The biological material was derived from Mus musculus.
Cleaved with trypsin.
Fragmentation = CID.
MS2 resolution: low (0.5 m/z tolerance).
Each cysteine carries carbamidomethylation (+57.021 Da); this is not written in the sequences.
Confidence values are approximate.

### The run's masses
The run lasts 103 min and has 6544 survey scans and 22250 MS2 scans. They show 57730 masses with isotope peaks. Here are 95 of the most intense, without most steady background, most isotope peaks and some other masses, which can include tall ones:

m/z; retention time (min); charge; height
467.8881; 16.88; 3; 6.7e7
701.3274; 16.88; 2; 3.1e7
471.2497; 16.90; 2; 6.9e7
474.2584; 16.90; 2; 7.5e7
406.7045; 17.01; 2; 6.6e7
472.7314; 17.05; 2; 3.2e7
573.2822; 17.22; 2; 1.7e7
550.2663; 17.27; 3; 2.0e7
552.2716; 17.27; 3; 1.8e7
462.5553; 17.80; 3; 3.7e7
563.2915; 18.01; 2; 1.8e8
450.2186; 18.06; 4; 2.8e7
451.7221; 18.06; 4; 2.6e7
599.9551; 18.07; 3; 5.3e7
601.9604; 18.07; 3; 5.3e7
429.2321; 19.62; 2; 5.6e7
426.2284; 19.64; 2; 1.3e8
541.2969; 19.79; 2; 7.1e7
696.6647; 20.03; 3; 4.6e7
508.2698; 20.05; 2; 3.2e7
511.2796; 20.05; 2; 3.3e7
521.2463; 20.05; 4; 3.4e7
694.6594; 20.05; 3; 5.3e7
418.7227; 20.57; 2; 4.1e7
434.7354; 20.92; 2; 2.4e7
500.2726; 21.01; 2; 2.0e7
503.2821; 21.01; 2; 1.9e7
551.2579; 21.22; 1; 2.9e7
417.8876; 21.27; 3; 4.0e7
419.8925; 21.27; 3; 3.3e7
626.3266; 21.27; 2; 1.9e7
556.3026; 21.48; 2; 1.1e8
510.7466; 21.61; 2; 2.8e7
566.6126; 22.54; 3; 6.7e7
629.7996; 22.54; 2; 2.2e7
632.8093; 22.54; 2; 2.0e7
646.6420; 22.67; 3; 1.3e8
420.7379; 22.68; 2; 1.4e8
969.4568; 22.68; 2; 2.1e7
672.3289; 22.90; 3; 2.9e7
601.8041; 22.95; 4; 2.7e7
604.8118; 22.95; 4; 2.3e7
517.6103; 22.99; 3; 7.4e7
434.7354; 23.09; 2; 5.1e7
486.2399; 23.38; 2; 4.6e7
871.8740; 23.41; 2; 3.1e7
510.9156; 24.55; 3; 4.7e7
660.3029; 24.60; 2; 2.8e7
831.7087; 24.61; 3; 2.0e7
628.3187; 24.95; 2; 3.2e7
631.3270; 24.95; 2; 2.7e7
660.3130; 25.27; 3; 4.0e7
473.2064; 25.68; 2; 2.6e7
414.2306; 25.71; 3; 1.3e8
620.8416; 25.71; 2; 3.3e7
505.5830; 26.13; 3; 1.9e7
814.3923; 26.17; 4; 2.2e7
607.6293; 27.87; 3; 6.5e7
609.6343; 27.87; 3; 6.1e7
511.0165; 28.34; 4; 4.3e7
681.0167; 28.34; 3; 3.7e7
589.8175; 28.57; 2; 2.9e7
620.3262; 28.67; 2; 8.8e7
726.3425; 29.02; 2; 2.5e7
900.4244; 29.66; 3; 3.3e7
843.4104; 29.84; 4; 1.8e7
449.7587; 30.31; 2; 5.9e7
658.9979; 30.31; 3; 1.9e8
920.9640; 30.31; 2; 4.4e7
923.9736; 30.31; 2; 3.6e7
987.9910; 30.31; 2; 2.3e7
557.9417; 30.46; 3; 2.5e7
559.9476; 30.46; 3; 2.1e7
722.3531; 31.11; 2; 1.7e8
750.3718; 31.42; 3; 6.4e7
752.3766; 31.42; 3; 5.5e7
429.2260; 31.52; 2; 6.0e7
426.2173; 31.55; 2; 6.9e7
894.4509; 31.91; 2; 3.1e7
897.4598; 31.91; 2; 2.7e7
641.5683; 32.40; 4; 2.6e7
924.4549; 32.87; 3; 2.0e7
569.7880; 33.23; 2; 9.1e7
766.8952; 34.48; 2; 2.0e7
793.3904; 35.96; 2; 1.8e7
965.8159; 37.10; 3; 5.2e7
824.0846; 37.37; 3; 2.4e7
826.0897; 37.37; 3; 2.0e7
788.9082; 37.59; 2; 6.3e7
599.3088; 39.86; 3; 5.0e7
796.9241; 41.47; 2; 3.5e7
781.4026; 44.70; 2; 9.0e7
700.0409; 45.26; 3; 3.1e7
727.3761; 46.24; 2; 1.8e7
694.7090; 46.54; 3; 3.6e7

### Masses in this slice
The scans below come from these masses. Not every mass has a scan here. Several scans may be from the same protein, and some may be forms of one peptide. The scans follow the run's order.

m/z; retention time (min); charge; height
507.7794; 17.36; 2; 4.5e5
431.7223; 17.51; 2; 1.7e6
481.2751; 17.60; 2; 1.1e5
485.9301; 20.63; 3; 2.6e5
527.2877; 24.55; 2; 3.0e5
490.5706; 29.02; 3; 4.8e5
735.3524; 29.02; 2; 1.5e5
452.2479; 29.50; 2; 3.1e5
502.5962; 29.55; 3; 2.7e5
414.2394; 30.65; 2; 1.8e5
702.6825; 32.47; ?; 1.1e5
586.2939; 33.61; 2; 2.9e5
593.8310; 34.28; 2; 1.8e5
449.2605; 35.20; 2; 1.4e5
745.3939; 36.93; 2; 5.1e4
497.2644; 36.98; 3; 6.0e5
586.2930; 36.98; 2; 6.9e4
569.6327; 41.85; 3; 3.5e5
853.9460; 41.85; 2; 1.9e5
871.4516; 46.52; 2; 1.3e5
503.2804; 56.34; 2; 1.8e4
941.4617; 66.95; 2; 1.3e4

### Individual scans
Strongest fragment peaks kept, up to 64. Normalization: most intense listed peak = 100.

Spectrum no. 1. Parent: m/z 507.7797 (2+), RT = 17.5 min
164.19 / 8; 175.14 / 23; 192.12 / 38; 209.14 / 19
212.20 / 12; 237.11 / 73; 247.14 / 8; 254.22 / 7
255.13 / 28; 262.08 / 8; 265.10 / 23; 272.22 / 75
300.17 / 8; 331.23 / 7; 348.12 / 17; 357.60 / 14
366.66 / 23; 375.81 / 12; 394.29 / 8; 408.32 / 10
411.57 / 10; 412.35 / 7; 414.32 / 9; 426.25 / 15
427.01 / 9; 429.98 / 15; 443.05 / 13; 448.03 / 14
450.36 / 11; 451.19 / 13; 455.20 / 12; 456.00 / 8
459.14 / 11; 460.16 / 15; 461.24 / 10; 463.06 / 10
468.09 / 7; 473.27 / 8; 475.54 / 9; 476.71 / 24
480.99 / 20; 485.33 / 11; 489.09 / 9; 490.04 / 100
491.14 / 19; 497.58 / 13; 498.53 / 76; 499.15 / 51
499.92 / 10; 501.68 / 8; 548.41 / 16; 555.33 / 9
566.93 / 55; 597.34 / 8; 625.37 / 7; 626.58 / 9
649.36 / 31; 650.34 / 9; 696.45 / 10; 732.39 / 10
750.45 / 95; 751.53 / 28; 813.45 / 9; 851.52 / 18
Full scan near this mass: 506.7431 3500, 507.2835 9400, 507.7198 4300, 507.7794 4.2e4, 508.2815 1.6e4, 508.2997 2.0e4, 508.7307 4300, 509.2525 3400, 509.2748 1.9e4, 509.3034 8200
Ion assignments: 548.41 y5 | 649.36 y6 +T | 750.45 y7 +T | 375.81 y7(2+) | 851.52 y8 +T | 426.25 y8(2+) | 265.10 b2 +YT | 247.14 b2-H2O | 348.12 b3-H2O | 237.11 a2 | 498.53 precursor-H2O(2+) | 650.34 y6 13C | 751.53 y7 13C
Plausible peptides:
1. YTTTSSSK[Label:13C(6)]K[Label:13C(6)], probability 99%

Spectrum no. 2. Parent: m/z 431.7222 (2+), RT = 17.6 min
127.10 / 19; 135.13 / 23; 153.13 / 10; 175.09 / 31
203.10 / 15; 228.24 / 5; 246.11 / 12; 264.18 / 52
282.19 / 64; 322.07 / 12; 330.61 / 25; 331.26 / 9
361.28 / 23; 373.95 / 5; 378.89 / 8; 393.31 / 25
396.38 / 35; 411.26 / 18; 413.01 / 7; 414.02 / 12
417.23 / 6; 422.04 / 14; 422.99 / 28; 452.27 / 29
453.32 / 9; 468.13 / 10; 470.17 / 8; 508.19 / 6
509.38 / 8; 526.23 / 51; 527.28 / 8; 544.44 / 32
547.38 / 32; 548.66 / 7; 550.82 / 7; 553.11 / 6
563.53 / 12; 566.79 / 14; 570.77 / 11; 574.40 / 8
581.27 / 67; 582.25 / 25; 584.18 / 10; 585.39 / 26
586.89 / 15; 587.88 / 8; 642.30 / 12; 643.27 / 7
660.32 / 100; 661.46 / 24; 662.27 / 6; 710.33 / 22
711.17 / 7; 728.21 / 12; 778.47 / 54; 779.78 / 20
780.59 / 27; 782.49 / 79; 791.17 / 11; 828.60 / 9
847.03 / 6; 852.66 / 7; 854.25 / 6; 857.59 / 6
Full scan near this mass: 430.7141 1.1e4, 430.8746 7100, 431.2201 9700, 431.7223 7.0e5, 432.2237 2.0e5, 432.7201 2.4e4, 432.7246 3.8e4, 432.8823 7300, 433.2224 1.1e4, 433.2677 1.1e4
Ion assignments: 153.13 y1 +K[Label:13C(6)] | 282.19 y2 +E | 411.26 y3 +E | 526.23 y4 +D | 660.32 y5 +K[Label:13C(6)] | 396.38 y6(2+) +M | 203.10 b2 +AM | 452.27 b4 +K[Label:13C(6)]D | 581.27 b5 +E | 710.33 b6 +E | 135.13 y1-H2O | 508.19 y4-H2O | 175.09 a2 | 422.99 precursor-H2O(2+) | 453.32 b4 13C | 527.28 y4 13C | 582.25 b5 13C | 661.46 y5 13C | 711.17 b6 13C
Plausible peptides:
1. AMK[Label:13C(6)]DEEK[Label:13C(6)], probability 99%

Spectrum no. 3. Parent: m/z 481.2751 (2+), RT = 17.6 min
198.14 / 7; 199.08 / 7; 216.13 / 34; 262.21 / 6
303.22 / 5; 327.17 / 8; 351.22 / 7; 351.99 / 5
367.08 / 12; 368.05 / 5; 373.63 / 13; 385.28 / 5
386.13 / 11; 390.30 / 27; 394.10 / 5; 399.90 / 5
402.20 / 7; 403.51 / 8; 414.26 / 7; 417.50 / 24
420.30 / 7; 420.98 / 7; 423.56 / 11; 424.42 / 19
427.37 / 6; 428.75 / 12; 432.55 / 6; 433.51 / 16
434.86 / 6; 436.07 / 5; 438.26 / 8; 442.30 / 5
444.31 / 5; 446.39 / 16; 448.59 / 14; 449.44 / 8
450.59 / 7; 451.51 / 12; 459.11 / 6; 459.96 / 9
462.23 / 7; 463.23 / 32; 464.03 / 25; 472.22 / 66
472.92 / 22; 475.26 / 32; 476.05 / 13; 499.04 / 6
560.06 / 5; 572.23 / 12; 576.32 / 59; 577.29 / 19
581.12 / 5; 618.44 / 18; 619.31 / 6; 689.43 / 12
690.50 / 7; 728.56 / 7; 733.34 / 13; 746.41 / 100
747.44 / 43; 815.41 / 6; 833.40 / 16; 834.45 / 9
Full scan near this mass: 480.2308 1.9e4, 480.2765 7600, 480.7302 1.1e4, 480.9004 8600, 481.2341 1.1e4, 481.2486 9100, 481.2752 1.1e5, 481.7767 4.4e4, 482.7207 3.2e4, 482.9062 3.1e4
Ion assignments: 303.22 y2 +RK | 390.30 y3 +S | 576.32 y5 +GE | 689.43 y6 +L | 746.41 y7 +G | 373.63 y7(2+) | 216.13 b2 +SK | 386.13 b4 +GL | 572.23 b6 +GE | 815.41 b8 +SR | 198.14 b2-H2O | 472.22 precursor-H2O(2+) | 577.29 y5 13C | 747.44 y7 13C
Plausible peptides:
1. SKGLGESRK, probability 90%
2. KSKGLGESR, probability 5%
Different peptides fit this precursor.

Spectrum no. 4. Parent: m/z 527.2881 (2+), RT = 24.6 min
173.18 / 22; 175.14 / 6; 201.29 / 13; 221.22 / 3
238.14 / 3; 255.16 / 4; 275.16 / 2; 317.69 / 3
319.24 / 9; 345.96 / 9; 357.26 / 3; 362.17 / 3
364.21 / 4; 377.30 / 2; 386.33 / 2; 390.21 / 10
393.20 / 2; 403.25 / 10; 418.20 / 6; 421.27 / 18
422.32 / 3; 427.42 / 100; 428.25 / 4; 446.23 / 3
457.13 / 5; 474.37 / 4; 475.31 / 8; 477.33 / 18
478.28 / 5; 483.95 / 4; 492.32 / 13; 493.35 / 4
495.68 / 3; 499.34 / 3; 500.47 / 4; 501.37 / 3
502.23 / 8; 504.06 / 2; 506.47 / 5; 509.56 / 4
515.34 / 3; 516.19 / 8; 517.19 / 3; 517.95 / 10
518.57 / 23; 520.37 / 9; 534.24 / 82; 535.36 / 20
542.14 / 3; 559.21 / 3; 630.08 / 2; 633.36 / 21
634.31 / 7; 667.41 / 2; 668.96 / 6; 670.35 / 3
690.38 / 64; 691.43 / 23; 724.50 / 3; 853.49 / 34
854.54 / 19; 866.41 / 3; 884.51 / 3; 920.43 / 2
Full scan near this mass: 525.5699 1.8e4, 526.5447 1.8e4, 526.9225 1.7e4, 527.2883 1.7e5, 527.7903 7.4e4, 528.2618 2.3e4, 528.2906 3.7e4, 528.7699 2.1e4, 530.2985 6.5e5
Ion assignments: 175.14 y1 +R | 390.21 y3 +SK | 477.33 y4 +S | 534.24 y5 +G | 633.36 y6 +V | 690.38 y7 +G | 345.96 y7(2+) | 853.49 y8 +Y | 427.42 y8(2+) | 201.29 b2 +SL | 364.21 b3 +Y | 421.27 b4 +G | 520.37 b5 +V | 403.25 b4-H2O | 502.23 b5-H2O | 173.18 a2 | 393.20 a4 | 492.32 a5 | 518.57 precursor-H2O(2+) | 422.32 b4 13C | 478.28 y4 13C | 535.36 y5 13C | 634.31 y6 13C | 691.43 y7 13C | 854.54 y8 13C
Plausible peptides:
1. SLYGVGSSKR, probability 99%

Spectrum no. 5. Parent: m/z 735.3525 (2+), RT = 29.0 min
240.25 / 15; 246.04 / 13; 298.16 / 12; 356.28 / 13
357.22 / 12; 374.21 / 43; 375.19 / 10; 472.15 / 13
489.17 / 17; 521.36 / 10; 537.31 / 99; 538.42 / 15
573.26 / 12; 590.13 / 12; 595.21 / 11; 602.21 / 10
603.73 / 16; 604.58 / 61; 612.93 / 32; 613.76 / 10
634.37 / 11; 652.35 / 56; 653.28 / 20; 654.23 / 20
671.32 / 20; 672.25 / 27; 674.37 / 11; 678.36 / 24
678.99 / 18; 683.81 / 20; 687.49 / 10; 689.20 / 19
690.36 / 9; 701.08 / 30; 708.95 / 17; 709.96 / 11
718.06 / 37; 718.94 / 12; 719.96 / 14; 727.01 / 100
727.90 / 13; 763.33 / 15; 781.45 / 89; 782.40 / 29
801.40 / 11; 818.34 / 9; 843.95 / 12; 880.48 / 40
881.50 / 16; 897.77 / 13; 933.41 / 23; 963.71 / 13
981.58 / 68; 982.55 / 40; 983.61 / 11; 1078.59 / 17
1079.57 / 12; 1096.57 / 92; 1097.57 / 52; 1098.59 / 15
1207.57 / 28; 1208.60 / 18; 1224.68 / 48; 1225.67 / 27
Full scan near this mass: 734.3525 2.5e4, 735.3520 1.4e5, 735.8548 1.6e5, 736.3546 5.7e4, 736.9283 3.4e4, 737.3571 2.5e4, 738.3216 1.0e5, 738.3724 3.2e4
Ion assignments: 240.25 y2 +SK[Label:13C(6)] | 537.31 y4 +YK[Label:13C(6)] | 652.35 y5 +D | 781.45 y6 +E | 880.48 y7 +V | 981.58 y8 +T | 1096.57 y9 +D | 1224.68 y10 +Q | 612.93 y10(2+) | 678.36 y11(2+) +M | 246.04 b2 +NM | 374.21 b3 +Q | 489.17 b4 +D | 590.13 b5 +T | 689.20 b6 +V | 818.34 b7 +E | 933.41 b8 +D | 634.37 y5-H2O | 1207.57 y10-NH3 | 472.15 b4-NH3 | 573.26 b5-NH3 | 671.32 b6-H2O | 672.25 b6-NH3 | 801.40 b7-NH3 | 356.28 y3-H2O or b3-H2O | 375.19 b3 13C | 538.42 y4 13C | 653.28 y5 13C | 690.36 b6 13C | 782.40 y6 13C | 881.50 y7 13C | 982.55 y8 13C | 1097.57 y9 13C | 1208.60 y10-NH3 13C | 1225.67 y10 13C
Plausible peptides:
1. NMQDTVEDYK[Label:13C(6)]SK[Label:13C(6)], probability 99%

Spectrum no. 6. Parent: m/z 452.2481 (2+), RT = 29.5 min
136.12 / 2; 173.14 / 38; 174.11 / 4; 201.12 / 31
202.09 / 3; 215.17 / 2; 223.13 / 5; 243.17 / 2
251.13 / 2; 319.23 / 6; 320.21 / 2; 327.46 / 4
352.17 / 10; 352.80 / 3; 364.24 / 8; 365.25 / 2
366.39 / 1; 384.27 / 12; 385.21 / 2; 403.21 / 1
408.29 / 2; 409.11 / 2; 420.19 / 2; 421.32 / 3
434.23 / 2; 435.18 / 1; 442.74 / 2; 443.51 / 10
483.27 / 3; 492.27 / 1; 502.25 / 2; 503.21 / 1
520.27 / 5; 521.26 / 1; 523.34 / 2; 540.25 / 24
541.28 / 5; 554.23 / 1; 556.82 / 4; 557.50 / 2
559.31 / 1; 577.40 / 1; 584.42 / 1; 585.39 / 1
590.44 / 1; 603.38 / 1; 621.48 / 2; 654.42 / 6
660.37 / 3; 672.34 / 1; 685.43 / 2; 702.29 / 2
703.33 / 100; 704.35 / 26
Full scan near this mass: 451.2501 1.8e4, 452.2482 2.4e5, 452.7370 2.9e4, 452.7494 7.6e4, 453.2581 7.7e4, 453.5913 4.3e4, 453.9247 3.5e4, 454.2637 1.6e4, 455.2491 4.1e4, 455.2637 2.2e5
Compared with scan 4, the neutral mass is about 150.08 Da lighter. The peaks in common include that scan's b2, b3, b4 and b5. Moved by the same mass, divided by the ion's charge: scan 4's y5 to 384.27 (y4 here), y6 to 483.27 (y5 here), y7 to 540.25 (y6 here), y8 to 703.33 (y7 here), y8(2+) to 352.17 (y7(2+) here).
Ion assignments: 384.27 y4 | 483.27 y5 +V | 540.25 y6 +G | 703.33 y7 +Y | 352.17 y7(2+) | 201.12 b2 +SL | 364.24 b3 +Y | 421.32 b4 +G | 520.27 b5 +V | 223.13 y2-NH3 | 523.34 y6-NH3 | 685.43 y7-H2O | 502.25 b5-H2O | 173.14 a2 | 443.51 precursor-H2O(2+) | 365.25 b3 13C | 385.21 y4 13C | 521.26 b5 13C | 541.28 y6 13C | 704.35 y7 13C
Plausible peptides:
1. SLYGVGSSK[Label:13C(6)], probability 99%

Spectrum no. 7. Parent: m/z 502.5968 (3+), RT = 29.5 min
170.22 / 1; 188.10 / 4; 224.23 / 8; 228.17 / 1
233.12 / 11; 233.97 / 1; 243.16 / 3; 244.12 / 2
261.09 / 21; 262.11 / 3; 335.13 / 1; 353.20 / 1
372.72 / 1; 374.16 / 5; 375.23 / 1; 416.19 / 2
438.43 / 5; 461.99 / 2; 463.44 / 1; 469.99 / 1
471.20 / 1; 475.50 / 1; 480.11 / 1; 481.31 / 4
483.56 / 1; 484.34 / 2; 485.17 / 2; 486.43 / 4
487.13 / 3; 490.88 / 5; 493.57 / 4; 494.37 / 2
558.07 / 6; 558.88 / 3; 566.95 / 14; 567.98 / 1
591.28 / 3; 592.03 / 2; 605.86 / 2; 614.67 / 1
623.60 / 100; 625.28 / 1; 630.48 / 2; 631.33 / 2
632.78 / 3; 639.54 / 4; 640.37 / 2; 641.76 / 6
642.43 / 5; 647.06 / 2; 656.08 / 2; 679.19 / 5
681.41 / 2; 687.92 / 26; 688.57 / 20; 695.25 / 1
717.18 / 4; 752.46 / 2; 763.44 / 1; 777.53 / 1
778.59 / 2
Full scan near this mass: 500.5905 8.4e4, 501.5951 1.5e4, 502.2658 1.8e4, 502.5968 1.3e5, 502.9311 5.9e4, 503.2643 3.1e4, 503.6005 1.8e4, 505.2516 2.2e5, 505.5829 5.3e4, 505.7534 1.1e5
Ion assignments: 224.23 y2 +AK[Label:13C(6)] | 438.43 y7(2+) | 566.95 y9(2+) +QE | 623.60 y10(2+) +L | 687.92 y11(2+) +E | 261.09 b2 +ME | 374.16 b3 +L | 641.76 b10(2+) | 243.16 b2-H2O | 485.17 b4-NH3 | 233.12 a2 | 375.23 b3 13C
Plausible peptides:
1. MELQEM[Oxidation]QLK[Label:13C(6)]EAK[Label:13C(6)], probability 99%

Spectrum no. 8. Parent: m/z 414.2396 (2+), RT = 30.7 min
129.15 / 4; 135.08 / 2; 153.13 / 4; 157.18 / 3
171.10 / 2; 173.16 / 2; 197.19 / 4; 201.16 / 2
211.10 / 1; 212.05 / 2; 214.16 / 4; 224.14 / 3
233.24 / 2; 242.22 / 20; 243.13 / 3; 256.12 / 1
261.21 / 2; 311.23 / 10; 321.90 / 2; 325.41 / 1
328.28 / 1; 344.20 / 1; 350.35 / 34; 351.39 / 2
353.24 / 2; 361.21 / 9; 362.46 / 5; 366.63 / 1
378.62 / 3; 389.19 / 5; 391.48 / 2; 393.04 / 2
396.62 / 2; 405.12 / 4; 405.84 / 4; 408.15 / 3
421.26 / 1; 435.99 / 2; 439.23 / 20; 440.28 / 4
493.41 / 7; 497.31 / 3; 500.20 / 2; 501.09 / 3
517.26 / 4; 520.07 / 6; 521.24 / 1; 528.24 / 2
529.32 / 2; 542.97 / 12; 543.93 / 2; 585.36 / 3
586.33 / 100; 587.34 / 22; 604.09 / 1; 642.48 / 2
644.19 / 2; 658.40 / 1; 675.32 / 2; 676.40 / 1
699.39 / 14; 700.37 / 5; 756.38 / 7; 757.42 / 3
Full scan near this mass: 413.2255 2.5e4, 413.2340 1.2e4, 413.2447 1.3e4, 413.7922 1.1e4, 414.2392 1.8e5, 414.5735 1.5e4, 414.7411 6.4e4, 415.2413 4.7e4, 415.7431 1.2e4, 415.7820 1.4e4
Ion assignments: 153.13 y1 +K[Label:13C(6)] | 311.23 y3 +SA | 439.23 y4 +Q | 586.33 y5 +F | 699.39 y6 +I | 350.35 y6(2+) | 756.38 y7 +G | 129.15 b2 +AG | 242.22 b3 +I | 389.19 b4 +F | 517.26 b5 +Q | 500.20 b5-NH3 | 214.16 a3 | 361.21 a4 | 440.28 y4 13C | 587.34 y5 13C | 700.37 y6 13C | 757.42 y7 13C
Plausible peptides:
1. AGIFQSAK[Label:13C(6)], probability 99%

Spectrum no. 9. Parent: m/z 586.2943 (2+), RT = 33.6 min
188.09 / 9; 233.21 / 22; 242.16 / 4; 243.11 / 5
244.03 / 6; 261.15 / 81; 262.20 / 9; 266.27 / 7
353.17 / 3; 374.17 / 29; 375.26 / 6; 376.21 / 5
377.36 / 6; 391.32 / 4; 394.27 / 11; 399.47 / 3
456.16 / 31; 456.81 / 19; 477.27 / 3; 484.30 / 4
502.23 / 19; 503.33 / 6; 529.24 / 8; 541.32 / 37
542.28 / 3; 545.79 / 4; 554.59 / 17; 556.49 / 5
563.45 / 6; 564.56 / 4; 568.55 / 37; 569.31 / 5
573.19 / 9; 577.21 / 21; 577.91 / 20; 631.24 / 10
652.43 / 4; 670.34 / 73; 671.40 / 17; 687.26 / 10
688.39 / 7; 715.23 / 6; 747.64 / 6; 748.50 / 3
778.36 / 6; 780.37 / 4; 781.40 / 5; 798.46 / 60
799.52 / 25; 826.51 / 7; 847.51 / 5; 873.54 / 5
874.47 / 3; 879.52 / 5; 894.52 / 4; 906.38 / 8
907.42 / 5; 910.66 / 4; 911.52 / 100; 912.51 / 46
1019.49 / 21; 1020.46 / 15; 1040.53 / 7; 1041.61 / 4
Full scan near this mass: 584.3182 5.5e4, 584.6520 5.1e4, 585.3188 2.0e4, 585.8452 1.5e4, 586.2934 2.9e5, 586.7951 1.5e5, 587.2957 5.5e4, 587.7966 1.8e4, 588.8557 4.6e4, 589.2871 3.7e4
Against scan 7, this peptide measures about 334.19 Da lighter. Recurring here: that scan's b2 and b3. Moved by the same mass, divided by the ion's charge: that scan's y10(2+) to 456.16 (y7(2+) here).
Ion assignments: 266.27 y2 +LK[Label:13C(6)] | 394.27 y3 +Q | 541.32 y4 +M[Oxidation] | 670.34 y5 +E | 798.46 y6 +Q | 911.52 y7 +L | 456.16 y7(2+) | 1040.53 y8 +E | 261.15 b2 +ME | 374.17 b3 +L | 502.23 b4 +Q | 631.24 b5 +E | 778.36 b6 +M[Oxidation] | 906.38 b7 +Q | 1019.49 b8 +L | 652.43 y5-H2O | 780.37 y6-H2O | 781.40 y6-NH3 | 894.52 y7-NH3 | 243.11 b2-H2O | 484.30 b4-H2O | 233.21 a2 | 577.21 precursor-H2O(2+) | 375.26 b3 13C | 503.33 b4 13C | 542.28 y4 13C | 671.40 y5 13C | 799.52 y6 13C | 907.42 b7 13C | 912.51 y7 13C | 1020.46 b8 13C | 1041.61 y8 13C
Plausible peptides:
1. MELQEM[Oxidation]QLK[Label:13C(6)], probability 99%

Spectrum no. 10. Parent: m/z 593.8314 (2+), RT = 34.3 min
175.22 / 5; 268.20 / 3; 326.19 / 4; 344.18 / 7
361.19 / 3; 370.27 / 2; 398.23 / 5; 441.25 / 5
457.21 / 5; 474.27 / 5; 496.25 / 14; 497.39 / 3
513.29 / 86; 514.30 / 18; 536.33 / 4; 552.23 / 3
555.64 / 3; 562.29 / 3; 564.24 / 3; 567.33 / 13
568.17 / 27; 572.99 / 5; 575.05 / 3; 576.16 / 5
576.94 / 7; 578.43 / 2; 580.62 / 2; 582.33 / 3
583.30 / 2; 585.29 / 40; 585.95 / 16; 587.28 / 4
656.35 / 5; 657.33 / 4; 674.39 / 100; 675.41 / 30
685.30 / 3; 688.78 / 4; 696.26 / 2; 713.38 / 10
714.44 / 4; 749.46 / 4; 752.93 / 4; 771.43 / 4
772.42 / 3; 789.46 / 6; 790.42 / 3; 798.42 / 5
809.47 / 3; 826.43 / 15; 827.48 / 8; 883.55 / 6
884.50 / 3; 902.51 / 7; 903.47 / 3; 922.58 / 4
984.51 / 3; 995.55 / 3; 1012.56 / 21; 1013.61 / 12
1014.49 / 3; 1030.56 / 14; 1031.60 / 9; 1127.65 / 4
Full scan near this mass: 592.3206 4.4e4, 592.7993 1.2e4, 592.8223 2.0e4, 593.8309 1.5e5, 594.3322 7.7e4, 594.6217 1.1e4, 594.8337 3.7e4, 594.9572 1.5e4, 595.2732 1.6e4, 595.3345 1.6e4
Ion assignments: 175.22 y1 +R | 361.19 y3 +GE | 474.27 y4 +I | 587.28 y5 +I | 674.39 y6 +S | 789.46 y7 +D | 902.51 y8 +L | 1030.56 y9 +Q | 398.23 b3 +RQL | 513.29 b4 +D | 713.38 b6 +SI | 826.43 b7 +I | 883.55 b8 +G | 1012.56 b9 +E | 344.18 y3-NH3 | 457.21 y4-NH3 | 656.35 y6-H2O | 771.43 y7-H2O | 268.20 b2-NH3 | 496.25 b4-NH3 | 582.33 b5-H2O | 809.47 b7-NH3 | 995.55 b9-NH3 | 370.27 a3 | 585.29 precursor-H2O(2+) | 497.39 b4-NH3 13C | 514.30 b4 13C | 675.41 y6 13C | 714.44 b6 13C | 790.42 y7 13C | 827.48 b7 13C | 903.47 y8 13C | 1013.61 b9 13C | 1031.60 y9 13C
Plausible peptides:
1. RQLDSIIGER, probability 99%

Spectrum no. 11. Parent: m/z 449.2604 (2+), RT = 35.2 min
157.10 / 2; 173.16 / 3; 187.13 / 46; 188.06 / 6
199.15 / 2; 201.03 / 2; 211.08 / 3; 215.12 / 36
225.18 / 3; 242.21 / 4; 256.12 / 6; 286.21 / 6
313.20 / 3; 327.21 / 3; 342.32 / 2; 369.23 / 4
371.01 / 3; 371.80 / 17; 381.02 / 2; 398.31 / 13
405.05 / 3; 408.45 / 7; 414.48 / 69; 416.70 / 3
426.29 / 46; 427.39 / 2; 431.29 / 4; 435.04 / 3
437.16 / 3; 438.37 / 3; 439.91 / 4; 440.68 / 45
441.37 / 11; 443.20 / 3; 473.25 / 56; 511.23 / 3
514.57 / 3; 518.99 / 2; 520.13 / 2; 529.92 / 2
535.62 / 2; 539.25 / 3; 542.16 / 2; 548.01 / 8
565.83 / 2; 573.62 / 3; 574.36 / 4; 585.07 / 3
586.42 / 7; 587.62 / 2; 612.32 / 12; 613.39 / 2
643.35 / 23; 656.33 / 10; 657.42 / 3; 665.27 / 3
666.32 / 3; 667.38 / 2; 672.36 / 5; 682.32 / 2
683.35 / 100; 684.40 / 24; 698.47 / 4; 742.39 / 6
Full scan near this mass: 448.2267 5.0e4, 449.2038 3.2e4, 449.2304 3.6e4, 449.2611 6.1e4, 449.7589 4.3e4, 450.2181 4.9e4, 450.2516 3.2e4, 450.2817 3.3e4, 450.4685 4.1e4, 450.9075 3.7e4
Ion assignments: 511.23 y4 | 612.32 y5 +T | 683.35 y6 +A | 215.12 b2 +TL | 286.21 b3 +A | 665.27 y6-H2O | 369.23 b4-H2O | 187.13 a2 | 613.39 y5 13C | 684.40 y6 13C
Plausible peptides:
1. TLATWATK[Label:13C(6)], probability 95%

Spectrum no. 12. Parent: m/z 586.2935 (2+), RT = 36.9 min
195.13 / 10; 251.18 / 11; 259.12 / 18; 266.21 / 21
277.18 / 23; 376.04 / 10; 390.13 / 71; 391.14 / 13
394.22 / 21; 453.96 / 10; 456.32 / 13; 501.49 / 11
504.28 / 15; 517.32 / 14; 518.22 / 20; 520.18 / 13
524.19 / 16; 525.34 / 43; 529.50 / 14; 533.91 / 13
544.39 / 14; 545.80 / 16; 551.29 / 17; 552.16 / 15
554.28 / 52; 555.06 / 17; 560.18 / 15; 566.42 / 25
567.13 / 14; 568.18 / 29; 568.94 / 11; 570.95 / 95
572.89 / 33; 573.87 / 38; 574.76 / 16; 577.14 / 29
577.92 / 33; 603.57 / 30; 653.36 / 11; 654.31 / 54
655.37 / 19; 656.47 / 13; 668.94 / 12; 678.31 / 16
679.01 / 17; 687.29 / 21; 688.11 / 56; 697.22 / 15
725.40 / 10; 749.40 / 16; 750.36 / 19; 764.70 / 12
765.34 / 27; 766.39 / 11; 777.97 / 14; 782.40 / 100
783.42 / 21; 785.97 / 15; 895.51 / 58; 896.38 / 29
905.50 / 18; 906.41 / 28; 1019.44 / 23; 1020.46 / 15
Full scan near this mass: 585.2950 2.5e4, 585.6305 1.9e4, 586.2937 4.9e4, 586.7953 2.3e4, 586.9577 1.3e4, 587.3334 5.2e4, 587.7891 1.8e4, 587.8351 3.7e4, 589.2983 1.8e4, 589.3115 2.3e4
The same precursor as scan 9, but 3 min later. A modification may sit on another residue here, which would move the fragments between the two sites. Shared peaks include scan 9's b7, b8, y2 and y3.
Ion assignments: 266.21 y2 +LK[Label:13C(6)] | 394.22 y3 +Q | 525.34 y4 +M | 654.31 y5 +E | 782.40 y6 +Q | 895.51 y7 +L | 277.18 b2 +M[Oxidation]E | 390.13 b3 +L | 518.22 b4 +Q | 906.41 b7 +EMQ | 1019.44 b8 +L | 765.34 y6-NH3 | 259.12 b2-H2O | 577.14 precursor-H2O(2+) | 391.14 b3 13C | 655.37 y5 13C | 766.39 y6-NH3 13C | 783.42 y6 13C | 896.38 y7 13C | 1020.46 b8 13C
Plausible peptides:
1. M[Oxidation]ELQEMQLK[Label:13C(6)], probability 99%

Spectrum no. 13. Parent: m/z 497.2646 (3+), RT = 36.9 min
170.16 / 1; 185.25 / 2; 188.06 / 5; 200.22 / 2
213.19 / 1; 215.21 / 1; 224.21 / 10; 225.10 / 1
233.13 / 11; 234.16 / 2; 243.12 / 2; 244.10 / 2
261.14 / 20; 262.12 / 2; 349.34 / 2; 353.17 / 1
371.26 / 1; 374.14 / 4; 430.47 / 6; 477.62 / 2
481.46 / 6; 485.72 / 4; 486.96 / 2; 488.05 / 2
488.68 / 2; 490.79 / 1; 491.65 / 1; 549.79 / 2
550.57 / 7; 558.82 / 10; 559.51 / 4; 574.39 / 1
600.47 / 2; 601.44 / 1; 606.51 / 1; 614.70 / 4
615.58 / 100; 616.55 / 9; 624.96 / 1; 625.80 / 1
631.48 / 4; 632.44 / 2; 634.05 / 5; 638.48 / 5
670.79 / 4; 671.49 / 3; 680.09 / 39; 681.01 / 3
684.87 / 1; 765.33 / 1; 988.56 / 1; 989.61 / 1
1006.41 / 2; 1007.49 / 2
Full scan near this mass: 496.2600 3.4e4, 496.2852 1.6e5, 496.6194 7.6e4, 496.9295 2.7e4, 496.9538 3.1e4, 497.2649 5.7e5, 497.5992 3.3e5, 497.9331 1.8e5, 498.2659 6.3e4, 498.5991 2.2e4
Relative to scan 7, the neutral mass is about 16.00 Da lighter. The peaks in common include that scan's b2, b3 and y2. Moved by the same mass, divided by the ion's charge: scan 7's b10(2+) to 634.05, y7(2+) to 430.47, y9(2+) to 558.82, y10(2+) to 615.58, y11(2+) to 680.09.
Ion assignments: 224.21 y2 +AK[Label:13C(6)] | 430.47 y7(2+) | 558.82 y9(2+) +QE | 615.58 y10(2+) +L | 680.09 y11(2+) +E | 261.14 b2 +ME | 374.14 b3 +L | 631.48 b5 +QE | 634.05 b10(2+) | 243.12 b2-H2O | 233.13 a2
Plausible peptides:
1. MELQEMQLK[Label:13C(6)]EAK[Label:13C(6)], probability 99%

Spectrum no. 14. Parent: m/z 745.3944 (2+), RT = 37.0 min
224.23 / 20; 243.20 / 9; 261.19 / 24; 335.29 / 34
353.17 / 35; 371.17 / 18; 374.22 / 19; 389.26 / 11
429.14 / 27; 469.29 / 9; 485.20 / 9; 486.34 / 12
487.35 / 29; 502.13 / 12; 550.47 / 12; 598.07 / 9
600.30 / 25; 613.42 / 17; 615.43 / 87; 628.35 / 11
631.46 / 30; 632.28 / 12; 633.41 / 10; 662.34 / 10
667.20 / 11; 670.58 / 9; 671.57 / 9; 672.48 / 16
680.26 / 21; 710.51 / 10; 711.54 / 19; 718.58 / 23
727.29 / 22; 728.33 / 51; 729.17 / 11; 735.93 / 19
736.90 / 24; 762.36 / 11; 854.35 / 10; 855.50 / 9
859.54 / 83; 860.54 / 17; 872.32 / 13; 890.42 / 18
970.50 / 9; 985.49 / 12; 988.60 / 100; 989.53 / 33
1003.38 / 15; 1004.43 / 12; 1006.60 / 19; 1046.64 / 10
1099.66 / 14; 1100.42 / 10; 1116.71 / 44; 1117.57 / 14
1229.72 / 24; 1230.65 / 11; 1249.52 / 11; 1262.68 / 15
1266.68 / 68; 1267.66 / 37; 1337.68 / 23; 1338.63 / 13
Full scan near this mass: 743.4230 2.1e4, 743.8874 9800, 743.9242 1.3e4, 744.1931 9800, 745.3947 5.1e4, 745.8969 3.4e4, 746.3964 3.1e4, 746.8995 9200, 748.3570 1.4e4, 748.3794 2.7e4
The same neutral mass as scan 13, at another charge and at about the same time. Shared peaks include that scan's b2, b3, y2 and y10(2+).
Ion assignments: 224.23 y2 +AK[Label:13C(6)] | 353.17 y3 +E | 487.35 y4 +K[Label:13C(6)] | 600.30 y5 +L | 728.33 y6 +Q | 859.54 y7 +M | 988.60 y8 +E | 1116.71 y9 +Q | 1229.72 y10 +L | 615.43 y10(2+) | 261.19 b2 +ME | 374.22 b3 +L | 502.13 b4 +Q | 762.36 b6 +EM | 890.42 b7 +Q | 1003.38 b8 +L | 1266.68 b10 +K[Label:13C(6)]E | 1337.68 b11 +A | 710.51 y6-H2O | 1099.66 y9-NH3 | 243.20 b2-H2O | 485.20 b4-NH3 | 872.32 b7-H2O | 985.49 b8-H2O | 729.17 y6 13C | 860.54 y7 13C | 989.53 y8 13C | 1004.43 b8 13C | 1117.57 y9 13C | 1230.65 y10 13C | 1267.66 b10 13C | 1338.63 b11 13C
Plausible peptides:
1. MELQEMQLK[Label:13C(6)]EAK[Label:13C(6)], probability 99%

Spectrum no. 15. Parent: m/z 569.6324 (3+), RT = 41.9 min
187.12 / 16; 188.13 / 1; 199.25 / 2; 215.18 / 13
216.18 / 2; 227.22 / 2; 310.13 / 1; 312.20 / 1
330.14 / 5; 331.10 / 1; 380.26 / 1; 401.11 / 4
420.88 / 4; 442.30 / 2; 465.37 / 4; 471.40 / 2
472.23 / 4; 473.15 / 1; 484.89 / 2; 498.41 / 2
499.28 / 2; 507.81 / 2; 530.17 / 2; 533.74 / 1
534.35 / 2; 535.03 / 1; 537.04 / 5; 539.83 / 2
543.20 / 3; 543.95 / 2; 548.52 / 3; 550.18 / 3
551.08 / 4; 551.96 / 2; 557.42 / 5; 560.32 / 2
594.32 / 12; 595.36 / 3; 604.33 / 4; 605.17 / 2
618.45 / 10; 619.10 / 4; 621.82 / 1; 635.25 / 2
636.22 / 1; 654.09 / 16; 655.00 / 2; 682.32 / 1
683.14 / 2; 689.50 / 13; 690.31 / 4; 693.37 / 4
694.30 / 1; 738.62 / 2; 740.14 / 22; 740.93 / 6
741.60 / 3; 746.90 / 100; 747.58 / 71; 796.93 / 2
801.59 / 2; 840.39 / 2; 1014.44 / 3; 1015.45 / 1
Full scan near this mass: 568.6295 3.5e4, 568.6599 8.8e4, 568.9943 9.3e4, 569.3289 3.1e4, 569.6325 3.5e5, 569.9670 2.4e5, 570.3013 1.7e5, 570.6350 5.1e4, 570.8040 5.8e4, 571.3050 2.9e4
Ion assignments: 465.37 y4 | 594.32 y5 +E | 693.37 y6 +V | 471.40 y8(2+) +NK[Label:13C(6)] | 537.04 y9(2+) +M | 618.45 y10(2+) +Y | 654.09 y11(2+) +A | 689.50 y12(2+) +A | 746.90 y13(2+) +D | 215.18 b2 +DV | 330.14 b3 +D | 401.11 b4 +A | 472.23 b5 +A | 635.25 b6 +Y | 1014.44 b9 +MNK[Label:13C(6)] | 507.81 b9(2+) | 557.42 b10(2+) +V | 187.12 a2 | 473.15 b5 13C | 595.36 y5 13C | 636.22 b6 13C | 694.30 y6 13C | 1015.45 b9 13C
Plausible peptides:
1. DVDAAYMNK[Label:13C(6)]VELQAK[Label:13C(6)], probability 99%

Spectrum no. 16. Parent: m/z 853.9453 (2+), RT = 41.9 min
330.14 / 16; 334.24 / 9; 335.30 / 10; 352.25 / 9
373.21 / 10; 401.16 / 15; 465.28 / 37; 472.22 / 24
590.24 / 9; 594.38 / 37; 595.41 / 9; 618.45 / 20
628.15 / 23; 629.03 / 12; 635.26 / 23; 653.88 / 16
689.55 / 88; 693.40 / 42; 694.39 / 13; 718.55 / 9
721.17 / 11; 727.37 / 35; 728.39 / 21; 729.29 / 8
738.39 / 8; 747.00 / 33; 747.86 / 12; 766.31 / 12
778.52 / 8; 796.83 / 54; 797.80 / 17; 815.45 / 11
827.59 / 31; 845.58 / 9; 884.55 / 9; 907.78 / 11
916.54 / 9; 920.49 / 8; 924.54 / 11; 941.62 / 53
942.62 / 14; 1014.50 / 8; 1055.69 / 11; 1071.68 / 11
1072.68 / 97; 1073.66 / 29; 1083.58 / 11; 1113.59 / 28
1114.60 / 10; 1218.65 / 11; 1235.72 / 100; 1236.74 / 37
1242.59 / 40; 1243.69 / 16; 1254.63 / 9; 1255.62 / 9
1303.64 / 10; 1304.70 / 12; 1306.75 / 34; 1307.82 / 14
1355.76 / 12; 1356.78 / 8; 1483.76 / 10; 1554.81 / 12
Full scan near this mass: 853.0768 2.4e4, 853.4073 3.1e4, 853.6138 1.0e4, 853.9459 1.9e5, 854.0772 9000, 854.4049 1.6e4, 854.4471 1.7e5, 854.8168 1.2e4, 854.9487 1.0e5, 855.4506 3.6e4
Same neutral mass as scan 15, in a different charge state and at about the same time. The peaks in common include scan 15's b9, y4, y5, y6, y10(2+), y11(2+), y12(2+) and y13(2+).
Ion assignments: 352.25 y3 +QAK[Label:13C(6)] | 465.28 y4 +L | 594.38 y5 +E | 693.40 y6 +V | 827.59 y7 +K[Label:13C(6)] | 941.62 y8 +N | 1072.68 y9 +M | 1235.72 y10 +Y | 618.45 y10(2+) | 1306.75 y11 +A | 653.88 y11(2+) | 689.55 y12(2+) +A | 747.00 y13(2+) +D | 796.83 y14(2+) +V | 330.14 b3 +DVD | 401.16 b4 +A | 472.22 b5 +A | 635.26 b6 +Y | 766.31 b7 +M | 1014.50 b9 +NK[Label:13C(6)] | 1113.59 b10 +V | 1242.59 b11 +E | 1355.76 b12 +L | 1483.76 b13 +Q | 1554.81 b14 +A | 334.24 y3-H2O | 335.30 y3-NH3 | 924.54 y8-NH3 | 1218.65 y10-NH3 | 373.21 a4 | 595.41 y5 13C | 694.39 y6 13C | 942.62 y8 13C | 1073.66 y9 13C | 1114.60 b10 13C | 1236.74 y10 13C | 1243.69 b11 13C | 1307.82 y11 13C | 1356.78 b12 13C
Plausible peptides:
1. DVDAAYMNK[Label:13C(6)]VELQAK[Label:13C(6)], probability 99%

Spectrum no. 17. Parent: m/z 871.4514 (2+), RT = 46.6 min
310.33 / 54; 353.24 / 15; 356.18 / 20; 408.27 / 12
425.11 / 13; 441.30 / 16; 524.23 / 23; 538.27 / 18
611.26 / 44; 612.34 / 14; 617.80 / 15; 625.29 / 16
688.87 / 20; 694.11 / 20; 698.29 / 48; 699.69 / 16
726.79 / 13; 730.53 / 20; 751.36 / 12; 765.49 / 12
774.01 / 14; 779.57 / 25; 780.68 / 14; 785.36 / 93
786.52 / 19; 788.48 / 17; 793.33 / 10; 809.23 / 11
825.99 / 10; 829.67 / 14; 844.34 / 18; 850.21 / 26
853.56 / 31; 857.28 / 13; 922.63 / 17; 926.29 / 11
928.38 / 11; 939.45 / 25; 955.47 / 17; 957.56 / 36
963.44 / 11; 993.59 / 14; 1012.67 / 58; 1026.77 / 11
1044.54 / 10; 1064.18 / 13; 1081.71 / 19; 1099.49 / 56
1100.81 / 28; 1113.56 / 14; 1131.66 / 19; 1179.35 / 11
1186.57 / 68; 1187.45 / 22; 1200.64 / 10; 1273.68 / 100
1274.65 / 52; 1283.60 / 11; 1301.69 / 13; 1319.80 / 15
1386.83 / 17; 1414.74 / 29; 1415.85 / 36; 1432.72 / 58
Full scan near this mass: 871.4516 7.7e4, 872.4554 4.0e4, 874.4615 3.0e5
Ion assignments: 310.33 y2 +KY | 524.23 y4 +TI | 611.26 y5 +S | 698.29 y6 +S | 785.36 y7 +S | 955.47 y9 +GL | 1012.67 y10 +G | 1099.49 y11 +S | 1186.57 y12 +S | 1273.68 y13 +S | 1386.83 y14 +L | 694.11 y14(2+) | 779.57 y17(2+) +GGG | 356.18 b5 | 730.53 b9 | 844.34 b11 +GG | 957.56 b12 +L | 1044.54 b13 +S | 1131.66 b14 +S | 1319.80 b16 +ST | 1432.72 b17 +I | 538.27 b7-H2O | 625.29 b8-H2O | 939.45 b12-H2O | 1113.56 b14-H2O | 1200.64 b15-H2O | 1301.69 b16-H2O | 1414.74 b17-H2O | 441.30 a6 | 612.34 y5 13C | 786.52 y7 13C | 1187.45 y12 13C | 1274.65 y13 13C
Plausible peptides:
1. AIGGGLSSSGGLSSSTIKY, probability 99%

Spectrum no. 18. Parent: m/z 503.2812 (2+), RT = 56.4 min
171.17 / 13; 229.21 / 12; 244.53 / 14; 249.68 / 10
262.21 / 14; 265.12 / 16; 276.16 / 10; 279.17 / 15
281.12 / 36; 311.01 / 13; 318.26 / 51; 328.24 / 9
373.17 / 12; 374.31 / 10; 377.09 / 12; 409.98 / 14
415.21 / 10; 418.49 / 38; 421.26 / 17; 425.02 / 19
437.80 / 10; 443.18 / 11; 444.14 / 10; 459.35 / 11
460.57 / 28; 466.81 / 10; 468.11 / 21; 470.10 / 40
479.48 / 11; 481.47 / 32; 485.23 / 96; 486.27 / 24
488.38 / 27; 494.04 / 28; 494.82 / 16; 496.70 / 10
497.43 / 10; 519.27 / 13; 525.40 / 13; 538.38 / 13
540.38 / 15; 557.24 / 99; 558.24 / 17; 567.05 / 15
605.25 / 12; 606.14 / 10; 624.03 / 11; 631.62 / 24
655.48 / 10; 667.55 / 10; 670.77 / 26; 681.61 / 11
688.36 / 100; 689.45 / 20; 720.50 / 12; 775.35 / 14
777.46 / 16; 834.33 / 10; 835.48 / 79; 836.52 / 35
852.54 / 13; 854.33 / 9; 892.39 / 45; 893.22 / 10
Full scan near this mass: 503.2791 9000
Ion assignments: 470.10 y4 | 557.24 y5 +S | 279.17 y5(2+) | 688.36 y6 +M | 835.48 y7 +F | 418.49 y7(2+) | 892.39 y8 +G | 171.17 b2 +LG | 318.26 b3 +F | 558.24 y5 13C | 689.45 y6 13C | 836.52 y7 13C | 893.22 y8 13C
Plausible peptides:
1. LGFMSAFVK[Label:13C(6)], probability 98%

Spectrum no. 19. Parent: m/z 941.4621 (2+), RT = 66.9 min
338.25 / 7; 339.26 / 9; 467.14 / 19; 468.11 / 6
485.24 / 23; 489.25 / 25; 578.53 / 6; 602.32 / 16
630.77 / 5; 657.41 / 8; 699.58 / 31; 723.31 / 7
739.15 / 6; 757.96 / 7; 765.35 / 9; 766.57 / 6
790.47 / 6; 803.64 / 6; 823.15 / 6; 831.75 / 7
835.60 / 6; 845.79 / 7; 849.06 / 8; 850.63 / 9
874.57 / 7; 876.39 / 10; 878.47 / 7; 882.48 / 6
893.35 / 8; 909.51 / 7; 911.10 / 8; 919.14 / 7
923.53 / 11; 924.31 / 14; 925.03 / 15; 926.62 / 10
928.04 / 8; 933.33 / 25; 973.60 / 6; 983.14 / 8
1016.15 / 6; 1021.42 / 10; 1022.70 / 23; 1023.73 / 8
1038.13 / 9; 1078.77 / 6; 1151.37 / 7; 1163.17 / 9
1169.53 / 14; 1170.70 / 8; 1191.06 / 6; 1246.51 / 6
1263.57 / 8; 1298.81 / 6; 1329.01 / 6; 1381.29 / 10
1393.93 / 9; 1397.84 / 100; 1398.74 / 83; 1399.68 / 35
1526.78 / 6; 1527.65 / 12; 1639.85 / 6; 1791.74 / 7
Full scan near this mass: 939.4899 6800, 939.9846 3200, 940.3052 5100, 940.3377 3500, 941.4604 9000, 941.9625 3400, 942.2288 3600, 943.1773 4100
Ion assignments: 489.25 y4 | 602.32 y5 +I | 765.35 y6 +Y | 893.35 y7 +Q | 1022.70 y8 +E | 1169.53 y9 +F | 1397.84 y11 +PM | 699.58 y11(2+) | 1526.78 y12 +E | 1639.85 y13 +L | 485.24 b4 | 876.39 y7-NH3 | 338.25 b3-H2O | 339.26 b3-NH3 | 467.14 b4-H2O | 1263.57 b10-NH3 | 933.33 precursor-NH3(2+) | 1023.73 y8 13C | 1170.70 y9 13C | 1398.74 y11 13C
Plausible peptides:
1. QNLEPMFEQYISNLR, probability 99%

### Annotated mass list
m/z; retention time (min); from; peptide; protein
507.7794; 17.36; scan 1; YTTTSSSK[Label:13C(6)]K[Label:13C(6)]; Krt6a (or a close relative)
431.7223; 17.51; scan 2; AMK[Label:13C(6)]DEEK[Label:13C(6)]; Tpm2 (or a close relative)
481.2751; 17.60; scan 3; SKGLGESRK; Mpz
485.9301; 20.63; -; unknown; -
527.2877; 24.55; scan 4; SLYGVGSSKR; Krt6a (or a close relative)
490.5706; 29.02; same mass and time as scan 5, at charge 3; NMQDTVEDYK[Label:13C(6)]SK[Label:13C(6)]; Krt6a (or a close relative)
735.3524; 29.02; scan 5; NMQDTVEDYK[Label:13C(6)]SK[Label:13C(6)]; Krt6a (or a close relative)
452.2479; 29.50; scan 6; SLYGVGSSK[Label:13C(6)]; Krt6a (or a close relative)
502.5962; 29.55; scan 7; MELQEM[Oxidation]QLK[Label:13C(6)]EAK[Label:13C(6)]; Tpm2
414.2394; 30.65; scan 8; AGIFQSAK[Label:13C(6)]; Cox6c
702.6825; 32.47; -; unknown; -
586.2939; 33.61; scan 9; MELQEM[Oxidation]QLK[Label:13C(6)]; Tpm2
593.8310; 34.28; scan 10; RQLDSIIGER; Krt6a (or a close relative)
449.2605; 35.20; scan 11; TLATWATK[Label:13C(6)]; Kpnb1
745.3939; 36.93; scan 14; MELQEMQLK[Label:13C(6)]EAK[Label:13C(6)]; Tpm2
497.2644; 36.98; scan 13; MELQEMQLK[Label:13C(6)]EAK[Label:13C(6)]; Tpm2
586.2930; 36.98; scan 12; M[Oxidation]ELQEMQLK[Label:13C(6)]; Tpm2
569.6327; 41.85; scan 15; DVDAAYMNK[Label:13C(6)]VELQAK[Label:13C(6)]; Krt6a (or a close relative)
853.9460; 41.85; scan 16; DVDAAYMNK[Label:13C(6)]VELQAK[Label:13C(6)]; Krt6a (or a close relative)
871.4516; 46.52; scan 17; AIGGGLSSSGGLSSSTIKY; Krt6a (or a close relative)
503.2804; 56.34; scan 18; LGFMSAFVK[Label:13C(6)]; Dlst
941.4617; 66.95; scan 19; QNLEPMFEQYISNLR; Krt6a (or a close relative)

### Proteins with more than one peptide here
- Scans 1, 4, 5, 6, 10, 15, 16, 17 and 19: 8 peptides of Keratin, type II cytoskeletal 6A (Krt6a, P50446). These scans cover residues 58-67, 197-221, 230-241, 262-276 and 523-549 of its 553 residues. 7 of the peptides could also come from a close relative.
- Scans 2, 7, 9, 12, 13 and 14: 3 peptides of Tropomyosin beta chain (Tpm2, P58774). These scans cover residues 134-152 of its 284 residues. 1 of the peptides could also come from a close relative.